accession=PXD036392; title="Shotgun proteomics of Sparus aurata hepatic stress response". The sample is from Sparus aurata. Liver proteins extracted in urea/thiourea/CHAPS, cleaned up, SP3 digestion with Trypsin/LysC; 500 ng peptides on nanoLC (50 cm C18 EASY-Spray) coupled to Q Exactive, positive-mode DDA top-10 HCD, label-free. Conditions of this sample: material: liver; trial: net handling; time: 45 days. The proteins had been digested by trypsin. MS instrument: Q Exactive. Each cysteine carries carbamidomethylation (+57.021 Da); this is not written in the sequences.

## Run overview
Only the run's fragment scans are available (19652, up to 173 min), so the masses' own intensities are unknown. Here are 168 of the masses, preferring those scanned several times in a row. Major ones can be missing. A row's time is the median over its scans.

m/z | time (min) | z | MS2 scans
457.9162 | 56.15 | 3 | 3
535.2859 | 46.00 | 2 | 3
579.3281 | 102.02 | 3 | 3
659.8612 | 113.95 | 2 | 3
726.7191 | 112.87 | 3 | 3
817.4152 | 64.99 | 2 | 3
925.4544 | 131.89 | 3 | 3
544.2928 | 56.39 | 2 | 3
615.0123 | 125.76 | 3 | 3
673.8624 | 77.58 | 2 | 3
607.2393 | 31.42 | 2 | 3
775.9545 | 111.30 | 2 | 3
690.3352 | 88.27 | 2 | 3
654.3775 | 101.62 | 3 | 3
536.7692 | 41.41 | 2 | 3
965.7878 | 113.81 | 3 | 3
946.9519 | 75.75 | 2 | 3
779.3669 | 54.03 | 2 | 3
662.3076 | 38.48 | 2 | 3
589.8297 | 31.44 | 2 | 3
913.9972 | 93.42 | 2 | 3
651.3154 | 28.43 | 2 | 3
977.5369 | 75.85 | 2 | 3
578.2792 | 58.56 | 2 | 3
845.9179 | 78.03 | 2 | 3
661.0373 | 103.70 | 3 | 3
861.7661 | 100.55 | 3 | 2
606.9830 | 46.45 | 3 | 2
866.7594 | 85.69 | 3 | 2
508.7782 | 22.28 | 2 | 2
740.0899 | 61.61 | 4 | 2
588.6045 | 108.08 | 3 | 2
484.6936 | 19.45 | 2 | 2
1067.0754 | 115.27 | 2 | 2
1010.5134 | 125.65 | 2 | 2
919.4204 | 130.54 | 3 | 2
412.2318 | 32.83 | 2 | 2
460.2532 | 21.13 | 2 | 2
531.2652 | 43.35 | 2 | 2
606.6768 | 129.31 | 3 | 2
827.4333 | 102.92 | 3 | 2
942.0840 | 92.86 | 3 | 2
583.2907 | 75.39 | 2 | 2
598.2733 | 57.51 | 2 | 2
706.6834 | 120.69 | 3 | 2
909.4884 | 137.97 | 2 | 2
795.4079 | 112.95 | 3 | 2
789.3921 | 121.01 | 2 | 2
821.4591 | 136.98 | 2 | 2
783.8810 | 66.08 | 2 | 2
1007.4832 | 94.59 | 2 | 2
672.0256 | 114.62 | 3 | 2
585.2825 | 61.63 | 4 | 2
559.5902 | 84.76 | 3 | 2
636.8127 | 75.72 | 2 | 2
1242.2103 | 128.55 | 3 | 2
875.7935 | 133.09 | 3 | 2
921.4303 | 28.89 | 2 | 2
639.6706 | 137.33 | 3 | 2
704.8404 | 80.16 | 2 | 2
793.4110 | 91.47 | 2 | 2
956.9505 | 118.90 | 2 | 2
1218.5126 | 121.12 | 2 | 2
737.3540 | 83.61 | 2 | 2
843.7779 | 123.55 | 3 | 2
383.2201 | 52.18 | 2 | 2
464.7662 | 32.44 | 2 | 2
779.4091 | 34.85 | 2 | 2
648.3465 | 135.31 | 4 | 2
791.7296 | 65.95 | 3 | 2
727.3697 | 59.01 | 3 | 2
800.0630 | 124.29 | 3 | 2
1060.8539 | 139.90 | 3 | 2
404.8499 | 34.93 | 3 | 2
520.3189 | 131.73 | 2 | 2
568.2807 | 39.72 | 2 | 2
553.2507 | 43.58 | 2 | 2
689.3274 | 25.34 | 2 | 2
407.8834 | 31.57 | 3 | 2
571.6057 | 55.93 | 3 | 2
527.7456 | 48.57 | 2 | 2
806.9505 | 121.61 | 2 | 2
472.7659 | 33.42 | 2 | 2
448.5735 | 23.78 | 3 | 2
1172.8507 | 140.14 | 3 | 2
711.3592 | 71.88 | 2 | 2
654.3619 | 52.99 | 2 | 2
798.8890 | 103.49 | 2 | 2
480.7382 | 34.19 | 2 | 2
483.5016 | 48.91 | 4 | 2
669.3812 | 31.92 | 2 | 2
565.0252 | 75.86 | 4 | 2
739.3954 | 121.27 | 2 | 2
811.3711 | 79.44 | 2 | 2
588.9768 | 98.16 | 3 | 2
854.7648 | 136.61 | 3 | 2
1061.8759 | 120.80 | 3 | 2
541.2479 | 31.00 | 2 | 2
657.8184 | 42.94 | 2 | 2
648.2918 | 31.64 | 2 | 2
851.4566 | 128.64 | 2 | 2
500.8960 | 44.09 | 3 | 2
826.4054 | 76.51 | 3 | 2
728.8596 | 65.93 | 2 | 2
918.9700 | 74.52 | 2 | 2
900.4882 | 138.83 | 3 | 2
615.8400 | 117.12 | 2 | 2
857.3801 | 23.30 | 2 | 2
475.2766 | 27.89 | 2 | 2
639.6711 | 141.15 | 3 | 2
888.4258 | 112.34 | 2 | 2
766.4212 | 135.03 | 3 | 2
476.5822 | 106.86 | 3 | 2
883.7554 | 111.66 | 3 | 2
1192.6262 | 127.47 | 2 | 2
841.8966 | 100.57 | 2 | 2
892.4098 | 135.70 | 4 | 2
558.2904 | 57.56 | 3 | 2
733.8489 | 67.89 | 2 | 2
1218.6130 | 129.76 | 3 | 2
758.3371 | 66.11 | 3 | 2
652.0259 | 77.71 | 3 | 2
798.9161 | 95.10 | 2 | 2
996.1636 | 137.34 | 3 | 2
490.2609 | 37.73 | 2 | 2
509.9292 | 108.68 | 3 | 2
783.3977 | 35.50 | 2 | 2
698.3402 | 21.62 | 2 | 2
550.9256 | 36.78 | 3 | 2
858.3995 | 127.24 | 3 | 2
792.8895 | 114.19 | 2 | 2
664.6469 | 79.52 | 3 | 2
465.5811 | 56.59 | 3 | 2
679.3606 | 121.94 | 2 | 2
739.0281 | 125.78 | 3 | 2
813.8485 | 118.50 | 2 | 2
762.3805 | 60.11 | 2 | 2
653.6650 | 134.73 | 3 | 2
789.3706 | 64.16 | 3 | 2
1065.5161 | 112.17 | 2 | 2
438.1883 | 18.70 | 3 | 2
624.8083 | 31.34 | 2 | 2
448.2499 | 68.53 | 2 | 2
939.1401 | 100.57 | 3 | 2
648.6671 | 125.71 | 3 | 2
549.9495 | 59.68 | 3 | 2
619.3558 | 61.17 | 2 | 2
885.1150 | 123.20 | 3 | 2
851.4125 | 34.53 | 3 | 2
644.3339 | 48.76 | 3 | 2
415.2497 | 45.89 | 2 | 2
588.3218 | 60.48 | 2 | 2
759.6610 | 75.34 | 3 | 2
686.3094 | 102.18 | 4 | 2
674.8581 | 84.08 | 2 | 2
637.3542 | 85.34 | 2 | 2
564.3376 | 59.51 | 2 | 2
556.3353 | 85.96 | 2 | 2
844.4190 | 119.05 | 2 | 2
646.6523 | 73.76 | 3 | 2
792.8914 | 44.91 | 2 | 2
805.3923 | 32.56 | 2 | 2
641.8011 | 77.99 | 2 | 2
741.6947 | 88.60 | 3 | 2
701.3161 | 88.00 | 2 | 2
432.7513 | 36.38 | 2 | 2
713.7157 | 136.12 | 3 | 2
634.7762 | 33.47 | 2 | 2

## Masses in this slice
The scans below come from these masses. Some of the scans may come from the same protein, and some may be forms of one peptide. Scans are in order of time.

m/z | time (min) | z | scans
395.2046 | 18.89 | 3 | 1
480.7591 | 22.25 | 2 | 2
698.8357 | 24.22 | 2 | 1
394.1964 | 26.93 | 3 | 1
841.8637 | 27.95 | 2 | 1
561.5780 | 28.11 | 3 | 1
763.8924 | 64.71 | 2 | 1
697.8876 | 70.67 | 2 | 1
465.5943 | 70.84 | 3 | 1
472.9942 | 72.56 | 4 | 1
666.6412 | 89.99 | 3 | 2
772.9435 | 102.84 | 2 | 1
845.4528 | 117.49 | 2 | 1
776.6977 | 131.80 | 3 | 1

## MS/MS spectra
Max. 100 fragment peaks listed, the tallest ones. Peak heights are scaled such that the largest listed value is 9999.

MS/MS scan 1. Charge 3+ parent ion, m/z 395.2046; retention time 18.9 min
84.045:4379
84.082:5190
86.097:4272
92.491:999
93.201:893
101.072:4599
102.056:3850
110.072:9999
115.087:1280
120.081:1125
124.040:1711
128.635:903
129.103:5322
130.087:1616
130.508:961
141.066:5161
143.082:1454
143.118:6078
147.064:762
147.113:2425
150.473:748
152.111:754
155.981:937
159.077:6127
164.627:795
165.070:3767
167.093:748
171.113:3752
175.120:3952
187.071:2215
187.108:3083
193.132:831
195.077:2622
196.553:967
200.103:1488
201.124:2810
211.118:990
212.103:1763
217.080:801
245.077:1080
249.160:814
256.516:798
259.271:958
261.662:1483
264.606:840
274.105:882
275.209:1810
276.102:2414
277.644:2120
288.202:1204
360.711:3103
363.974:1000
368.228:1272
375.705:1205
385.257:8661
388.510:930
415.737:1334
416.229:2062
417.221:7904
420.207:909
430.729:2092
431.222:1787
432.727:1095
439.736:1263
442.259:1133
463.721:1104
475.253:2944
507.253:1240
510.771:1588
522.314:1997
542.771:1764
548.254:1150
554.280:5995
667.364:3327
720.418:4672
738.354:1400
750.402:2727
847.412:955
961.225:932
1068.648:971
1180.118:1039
Labelled peaks: 175.12 is y1 +R, 417.22 is y5, 554.28 is y6 +H, 277.64 is y6++, 667.36 is y7 +L, 507.25 is y10++ +AQM[Oxidation], 542.77 is y11++ +A, 171.11 is b2 +VA, 750.40 is y8-CH4SO, 475.25 is y10-CH4SO++, 510.77 is y11-CH4SO++, 143.12 is a2, 84.05 is imm(Q-NH3), 86.10 is imm(L/I), 101.07 is imm(Q), 110.07 is imm(H)
Potential peptides:
  VAAQM[Oxidation]LHGGGAR (confident, 99%)
From: Carnitine O-acetyltransferase (CRAT, A0A671UIP2)

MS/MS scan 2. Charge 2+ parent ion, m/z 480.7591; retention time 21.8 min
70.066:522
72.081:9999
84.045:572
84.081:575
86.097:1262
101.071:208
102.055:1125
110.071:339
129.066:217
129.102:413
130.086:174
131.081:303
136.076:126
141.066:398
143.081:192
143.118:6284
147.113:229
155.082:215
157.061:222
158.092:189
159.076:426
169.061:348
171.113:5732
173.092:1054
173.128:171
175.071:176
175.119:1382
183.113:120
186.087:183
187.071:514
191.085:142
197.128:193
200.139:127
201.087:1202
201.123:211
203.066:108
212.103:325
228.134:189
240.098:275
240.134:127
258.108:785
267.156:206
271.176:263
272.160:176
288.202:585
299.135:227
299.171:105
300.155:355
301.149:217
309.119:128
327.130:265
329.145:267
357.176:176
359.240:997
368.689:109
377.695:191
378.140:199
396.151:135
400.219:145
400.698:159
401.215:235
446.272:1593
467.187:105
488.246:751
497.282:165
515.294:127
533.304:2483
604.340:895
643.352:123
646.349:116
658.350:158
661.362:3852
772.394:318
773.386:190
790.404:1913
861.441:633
Labelled peaks: 175.12 is y1 +R, 288.20 is y2 +L, 359.24 is y3 +A, 446.27 is y4 +S, 533.30 is y5 +S, 267.16 is y5++, 604.34 is y6 +A, 661.36 is y7 +G, 790.40 is y8 +E, 861.44 is y9 +A, 171.11 is b2 +VA, 300.16 is b3 +E, 357.18 is b4 +G, 158.09 is y1-NH3, 271.18 is y2-NH3, 515.29 is y5-H2O, 643.35 is y7-H2O, 772.39 is y8-H2O, 143.12 is a2, 272.16 is a3, 101.07 is internal-GA-CO, 129.07 is internal-GA, 131.08 is internal-AS-CO, 141.07 is internal-AS-H2O, 157.06 is internal-SS-H2O, 159.08 is internal-AS, 169.06 is internal-EG-H2O, 173.09 is internal-AE-CO, 175.07 is internal-SS, 187.07 is internal-EG, 201.09 is internal-AE, 240.10 is internal-AEG-H2O, 258.11 is internal-AEG, 329.15 is internal-AEGA, 72.08 is imm(V), 84.05 is imm(E-H2O), 86.10 is imm(L/I), 102.06 is imm(E)
Potential peptides:
  VAEGASSALR (confident, 99%)
From: Carboxypeptidase B (CPB1, A0A671XNG6)

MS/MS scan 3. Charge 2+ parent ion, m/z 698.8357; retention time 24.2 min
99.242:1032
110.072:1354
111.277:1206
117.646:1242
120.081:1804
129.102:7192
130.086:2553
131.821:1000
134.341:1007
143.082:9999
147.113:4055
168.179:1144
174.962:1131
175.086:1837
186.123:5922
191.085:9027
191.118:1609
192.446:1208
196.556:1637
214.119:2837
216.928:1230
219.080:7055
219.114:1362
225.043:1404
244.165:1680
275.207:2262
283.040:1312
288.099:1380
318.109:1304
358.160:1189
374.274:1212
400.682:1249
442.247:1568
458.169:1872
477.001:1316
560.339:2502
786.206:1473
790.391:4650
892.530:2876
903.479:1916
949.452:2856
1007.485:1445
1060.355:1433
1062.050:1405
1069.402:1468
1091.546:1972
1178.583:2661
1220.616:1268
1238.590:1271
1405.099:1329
Labelled peaks: 147.11 is y1 +K, 275.21 is y2 +K, 374.27 is y3 +V, 560.34 is y5 +GE, 790.39 is y7 +DD, 903.48 is y8 +L, 1091.55 is y10 +ST, 1178.58 is y11 +S, 219.08 is b2 +SM, 129.10 is y1-H2O, 130.09 is y1-NH3, 288.10 is b3-H2O, 191.09 is a2
Potential peptides:
  SMSSTLDDGEVKK (confident, 99%)
From: VAMP (vesicle-associated membrane protein)-associated protein B and C (VAPB, A0A671TZ46)

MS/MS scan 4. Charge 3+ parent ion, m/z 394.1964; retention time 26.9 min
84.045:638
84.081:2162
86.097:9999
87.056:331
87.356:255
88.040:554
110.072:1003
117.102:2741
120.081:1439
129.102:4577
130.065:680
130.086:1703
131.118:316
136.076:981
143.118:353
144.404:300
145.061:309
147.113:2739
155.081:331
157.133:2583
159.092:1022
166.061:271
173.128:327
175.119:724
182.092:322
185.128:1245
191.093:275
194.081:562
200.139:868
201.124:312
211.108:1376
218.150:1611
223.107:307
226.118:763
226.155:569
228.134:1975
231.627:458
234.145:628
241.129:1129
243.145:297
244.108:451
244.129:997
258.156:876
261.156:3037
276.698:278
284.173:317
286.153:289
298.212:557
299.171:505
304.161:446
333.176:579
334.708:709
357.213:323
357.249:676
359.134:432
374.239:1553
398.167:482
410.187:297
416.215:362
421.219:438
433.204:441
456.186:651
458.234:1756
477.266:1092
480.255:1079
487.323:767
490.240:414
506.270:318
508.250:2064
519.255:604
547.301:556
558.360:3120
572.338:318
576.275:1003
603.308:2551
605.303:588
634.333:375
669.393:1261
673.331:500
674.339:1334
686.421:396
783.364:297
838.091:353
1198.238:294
Labelled peaks: 147.11 is y1 +K, 218.15 is y2 +A, 333.18 is y3 +D, 519.26 is y4 +W, 576.28 is y5 +G, 673.33 is y6 +P, 258.16 is b2 +TR, 421.22 is b3 +Y, 508.25 is b4 +S, 605.30 is b5 +P, 129.10 is y1-H2O, 130.09 is y1-NH3, 200.14 is y2-H2O, 201.12 is y2-NH3, 241.13 is b2-NH3, 490.24 is b4-H2O, 480.26 is a4, 84.08 is imm(K-NH3), 88.04 is imm(D), 136.08 is imm(Y), 159.09 is imm(W)
Potential peptides:
  TRYSPGWDAK (confident, 99%)
From: Dehydrogenase/reductase 9 (DHRS9, A0A671UUN0)

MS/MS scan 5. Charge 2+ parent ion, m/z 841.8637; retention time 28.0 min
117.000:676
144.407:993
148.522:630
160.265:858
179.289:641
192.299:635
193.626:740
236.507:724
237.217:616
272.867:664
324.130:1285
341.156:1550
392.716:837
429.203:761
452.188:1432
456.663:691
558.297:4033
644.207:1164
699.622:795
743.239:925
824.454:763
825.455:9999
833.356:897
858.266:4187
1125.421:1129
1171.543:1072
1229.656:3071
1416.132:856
Labelled peaks: 558.30 is y6, 825.46 is y9 +PGI, 1171.54 is y12 +CAD, 743.24 is b7, 858.27 is b8 +D, 1125.42 is b11 +PGI
Potential peptides:
  DSGDHCADPGIPAGASR (probable, 90%)
From: C3/C5 convertase (LOC115594248, A0A671VIF6)

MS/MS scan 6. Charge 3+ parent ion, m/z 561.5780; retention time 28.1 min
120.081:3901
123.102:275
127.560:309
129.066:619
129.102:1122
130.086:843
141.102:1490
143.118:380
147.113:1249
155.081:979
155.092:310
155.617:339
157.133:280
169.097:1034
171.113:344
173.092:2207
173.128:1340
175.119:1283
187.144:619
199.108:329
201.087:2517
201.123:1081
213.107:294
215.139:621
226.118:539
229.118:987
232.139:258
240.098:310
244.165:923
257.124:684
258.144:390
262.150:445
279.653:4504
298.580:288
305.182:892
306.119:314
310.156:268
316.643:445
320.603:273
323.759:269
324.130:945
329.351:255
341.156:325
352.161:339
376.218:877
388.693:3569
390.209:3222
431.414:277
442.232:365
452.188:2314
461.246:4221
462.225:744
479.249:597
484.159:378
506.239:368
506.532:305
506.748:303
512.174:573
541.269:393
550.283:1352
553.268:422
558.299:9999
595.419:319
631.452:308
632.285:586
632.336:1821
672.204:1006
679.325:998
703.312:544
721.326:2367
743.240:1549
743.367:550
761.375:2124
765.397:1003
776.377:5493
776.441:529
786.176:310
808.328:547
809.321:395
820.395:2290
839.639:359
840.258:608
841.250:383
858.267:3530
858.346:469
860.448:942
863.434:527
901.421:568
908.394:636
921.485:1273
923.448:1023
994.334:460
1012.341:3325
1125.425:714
The same neutral mass as scan 5, at another charge and at about the same time. The peaks in common include that scan's b7, b8, b11 and y6.
Labelled peaks: 175.12 is y1 +R, 262.15 is y2 +S, 390.21 is y4 +GA, 461.25 is y5 +A, 558.30 is y6 +P, 279.65 is y6++, 512.17 is b5, 672.20 is b6 +C, 743.24 is b7 +A, 858.27 is b8 +D, 1012.34 is b10 +PG, 1125.43 is b11 +I, 541.27 is y6-NH3, 923.45 is y10-NH3, 703.31 is y14-H2O++, 840.26 is b8-H2O, 994.33 is b10-H2O, 226.12 is internal-PAG, 484.16 is internal-DHCA
Potential peptides:
  DSGDHCADPGIPAGASR (confident, 99%)
From: C3/C5 convertase (LOC115594248, A0A671VIF6)
Likely co-fragmented peptide: AEFPEAGSTSK (2+, m/z 562.27): 147.11 is y1, 201.09 is b2, 479.25 is y5, 550.28 is y6, 679.33 is y7, 776.38 is y8

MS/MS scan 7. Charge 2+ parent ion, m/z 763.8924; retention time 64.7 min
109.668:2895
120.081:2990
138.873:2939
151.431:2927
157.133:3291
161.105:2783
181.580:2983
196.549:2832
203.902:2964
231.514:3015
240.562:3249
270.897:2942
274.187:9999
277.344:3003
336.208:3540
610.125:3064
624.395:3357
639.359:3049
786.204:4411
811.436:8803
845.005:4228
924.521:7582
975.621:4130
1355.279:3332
Labelled peaks: 274.19 is y2 +VR, 639.36 is y5 +HLD, 811.44 is y7 +TA, 924.52 is y8 +I
Potential peptides:
  ACSGNLITAHLDVR (probable, 90%)
From: Dehydrogenase/reductase 9 (DHRS9, A0A671UUN0)

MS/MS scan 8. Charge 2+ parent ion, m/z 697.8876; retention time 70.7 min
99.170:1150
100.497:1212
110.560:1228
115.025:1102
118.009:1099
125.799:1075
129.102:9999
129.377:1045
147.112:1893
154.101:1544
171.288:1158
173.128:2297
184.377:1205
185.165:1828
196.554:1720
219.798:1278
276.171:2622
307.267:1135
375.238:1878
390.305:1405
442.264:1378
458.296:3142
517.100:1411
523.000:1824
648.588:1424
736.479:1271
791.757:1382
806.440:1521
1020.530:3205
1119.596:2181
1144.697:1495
Labelled peaks: 147.11 is y1 +K, 458.30 is y4 +PTI, 806.44 is y7 +GQY, 1020.53 is y9 +DV, 1119.60 is y10 +V, 276.17 is b2 +FK, 375.24 is b3 +V, 129.10 is y1-H2O, 442.26 is internal-KVDV
Potential peptides:
  FKVDVGQYPTIK (probable, 90%)
From: Maleylacetoacetate isomerase (GSTZ1, A0A671U8C5)

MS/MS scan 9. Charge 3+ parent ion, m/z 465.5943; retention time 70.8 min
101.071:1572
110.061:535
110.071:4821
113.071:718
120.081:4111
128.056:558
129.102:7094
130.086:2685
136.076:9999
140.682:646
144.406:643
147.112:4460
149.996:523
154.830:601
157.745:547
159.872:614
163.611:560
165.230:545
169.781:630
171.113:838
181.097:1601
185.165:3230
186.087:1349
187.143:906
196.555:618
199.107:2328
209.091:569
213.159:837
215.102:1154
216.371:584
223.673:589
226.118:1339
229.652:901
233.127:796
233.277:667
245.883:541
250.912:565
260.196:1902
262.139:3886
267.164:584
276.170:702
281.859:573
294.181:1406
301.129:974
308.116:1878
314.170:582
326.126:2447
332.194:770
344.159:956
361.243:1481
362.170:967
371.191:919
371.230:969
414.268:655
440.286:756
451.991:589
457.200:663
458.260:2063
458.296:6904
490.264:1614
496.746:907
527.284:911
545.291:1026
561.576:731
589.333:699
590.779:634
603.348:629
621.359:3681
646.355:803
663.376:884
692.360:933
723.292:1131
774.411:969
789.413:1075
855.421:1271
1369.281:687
The same neutral mass as scan 8, at another charge and at about the same time. The peaks in common include scan 8's b2, y1 and y4.
Labelled peaks: 147.11 is y1 +K, 260.20 is y2 +I, 361.24 is y3 +T, 458.30 is y4 +P, 229.65 is y4++, 621.36 is y5 +Y, 276.17 is b2 +FK, 490.26 is b4 +VD, 589.33 is b5 +V, 646.36 is b6 +G, 774.41 is b7 +Q, 129.10 is y1-H2O, 130.09 is y1-NH3, 440.29 is y4-H2O, 603.35 is y5-H2O, 789.41 is y7-NH3, 314.17 is internal-VDV, 344.16 is internal-YPT-H2O, 362.17 is internal-YPT, 371.19 is internal-VDVG, 101.07 is imm(Q), 120.08 is imm(F), 136.08 is imm(Y)
Potential peptides:
  FKVDVGQYPTIK (confident, 99%)
From: Maleylacetoacetate isomerase (GSTZ1, A0A671U8C5)

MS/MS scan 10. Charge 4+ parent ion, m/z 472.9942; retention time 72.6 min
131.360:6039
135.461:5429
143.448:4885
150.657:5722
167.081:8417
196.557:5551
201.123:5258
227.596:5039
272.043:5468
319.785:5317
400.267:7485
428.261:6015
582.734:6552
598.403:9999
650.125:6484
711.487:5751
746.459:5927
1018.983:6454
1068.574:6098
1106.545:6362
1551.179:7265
Labelled peaks: 400.27 is y3 +KPR, 598.40 is y5 +VV, 711.49 is y6 +L
Potential peptides:
  EMDDRTGFPELVVKPR (possible, 60%)
  another sequence or form (possible, 40%)
From: Bifunctional protein GlmU-like (LOC115573760, A0A671WBG5), if the peptide is right

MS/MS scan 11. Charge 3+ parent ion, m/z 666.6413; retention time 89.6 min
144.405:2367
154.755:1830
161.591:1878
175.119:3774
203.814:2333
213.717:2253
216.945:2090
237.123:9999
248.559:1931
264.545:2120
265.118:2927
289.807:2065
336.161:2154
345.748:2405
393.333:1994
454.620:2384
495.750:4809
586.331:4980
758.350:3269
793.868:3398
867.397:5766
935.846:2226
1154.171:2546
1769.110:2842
Labelled peaks: 175.12 is y1 +R, 586.33 is y5, 495.75 is y9++, 758.35 is y13++, 793.87 is y14++ +A, 867.40 is y15++ +F, 265.12 is b2 +TY, 237.12 is a2
Potential peptides:
  TYFAHWSDLGPDSPQVR with a sodium ion in place of a proton (+21.982 Da) (unlocalised) (possible, 40%)
  another sequence or form (possible, 60%)
From: Alpha-2 globin (Q19LH2), if the peptide is right

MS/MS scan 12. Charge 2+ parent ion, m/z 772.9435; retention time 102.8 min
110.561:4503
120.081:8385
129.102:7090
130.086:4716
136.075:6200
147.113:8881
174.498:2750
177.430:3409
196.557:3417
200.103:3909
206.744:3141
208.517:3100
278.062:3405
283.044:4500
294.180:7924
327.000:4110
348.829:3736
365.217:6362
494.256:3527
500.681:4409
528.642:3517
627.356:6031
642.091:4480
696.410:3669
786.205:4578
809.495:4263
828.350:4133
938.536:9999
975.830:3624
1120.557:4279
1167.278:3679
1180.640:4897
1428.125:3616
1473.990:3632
Labelled peaks: 147.11 is y1 +K, 294.18 is y2 +F, 365.22 is y3 +A, 494.26 is y4 +E, 696.41 is b6, 809.50 is b7 +L, 938.54 is b8 +E, 129.10 is y1-H2O, 130.09 is y1-NH3, 120.08 is imm(F)
Potential peptides:
  RLNQALLEIEAFK (confident, 99%)
From: Maleylacetoacetate isomerase (GSTZ1, A0A671U8C5)

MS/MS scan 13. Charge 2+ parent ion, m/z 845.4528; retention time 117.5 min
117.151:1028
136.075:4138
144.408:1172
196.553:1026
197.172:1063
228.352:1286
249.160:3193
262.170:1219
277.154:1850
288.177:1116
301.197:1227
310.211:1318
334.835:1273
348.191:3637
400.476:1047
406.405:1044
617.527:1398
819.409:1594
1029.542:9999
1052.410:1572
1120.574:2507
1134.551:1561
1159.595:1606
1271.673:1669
Labelled peaks: 819.41 is y7, 1029.54 is y9 +PI, 1271.67 is y11 +LE, 277.15 is b2 +YL, 348.19 is b3 +A, 249.16 is a2, 310.21 is internal-PIV, 136.08 is imm(Y)
Potential peptides:
  YLAALEPIVSDEELK (probable, 90%)
From: Carnitine O-acetyltransferase (CRAT, A0A671UIP2)

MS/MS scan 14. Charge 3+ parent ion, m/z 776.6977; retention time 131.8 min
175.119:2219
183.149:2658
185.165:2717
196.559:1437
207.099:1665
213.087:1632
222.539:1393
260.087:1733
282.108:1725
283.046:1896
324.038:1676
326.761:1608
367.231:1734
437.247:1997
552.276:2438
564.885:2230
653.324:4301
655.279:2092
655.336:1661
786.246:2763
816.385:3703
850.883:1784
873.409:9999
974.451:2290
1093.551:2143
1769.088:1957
Labelled peaks: 175.12 is y1 +R, 437.25 is y3 +YV, 552.28 is y4 +D, 653.32 is y5 +T, 816.39 is y6 +Y, 873.41 is y7 +G, 974.45 is y8 +T, 367.23 is b4, 185.17 is a2
Potential peptides:
  VLGPYTFSICDTTGYTDYVR (probable, 90%)
From: E1 ubiquitin-activating enzyme (uba1, A0A671UQN0)

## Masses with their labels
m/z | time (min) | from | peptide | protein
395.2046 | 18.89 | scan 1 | VAAQM[Oxidation]LHGGGAR | CRAT
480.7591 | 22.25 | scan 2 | VAEGASSALR | CPB1
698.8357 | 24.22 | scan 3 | SMSSTLDDGEVKK | VAPB
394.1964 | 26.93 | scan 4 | TRYSPGWDAK | DHRS9
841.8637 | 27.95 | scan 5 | DSGDHCADPGIPAGASR | C3/C5 convertase (A0A671VIF6)
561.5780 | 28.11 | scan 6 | DSGDHCADPGIPAGASR | C3/C5 convertase (A0A671VIF6)
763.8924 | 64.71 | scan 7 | ACSGNLITAHLDVR | DHRS9
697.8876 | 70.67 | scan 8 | FKVDVGQYPTIK | GSTZ1
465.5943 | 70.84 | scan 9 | FKVDVGQYPTIK | GSTZ1
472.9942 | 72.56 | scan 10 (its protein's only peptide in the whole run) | EMDDRTGFPELVVKPR (uncertain) | Bifunctional protein GlmU-like (A0A671WBG5), if the peptide is right (rests on one peptide)
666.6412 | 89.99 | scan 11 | TYFAHWSDLGPDSPQVR plus a sodium ion in place of a proton (+21.982 Da), site not determined (only a guess) | Alpha-2 globin (Q19LH2), if the peptide is right
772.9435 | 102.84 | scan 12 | RLNQALLEIEAFK | GSTZ1
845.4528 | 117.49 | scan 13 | YLAALEPIVSDEELK | CRAT
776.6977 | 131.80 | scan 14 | VLGPYTFSICDTTGYTDYVR | uba1

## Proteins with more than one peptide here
- Scans 1 and 13: 2 peptides of Carnitine O-acetyltransferase (CRAT, A0A671UIP2). These scans cover residues 53-67 and 306-317 of its 628 residues.
- Scans 4 and 7: 2 peptides of Dehydrogenase/reductase 9 (DHRS9, A0A671UUN0). These scans cover residues 72-85 and 280-289 of its 319 residues.
- Scans 8, 9 and 12: 2 peptides of Maleylacetoacetate isomerase (GSTZ1, A0A671U8C5). These scans cover residues 176-200 of its 216 residues.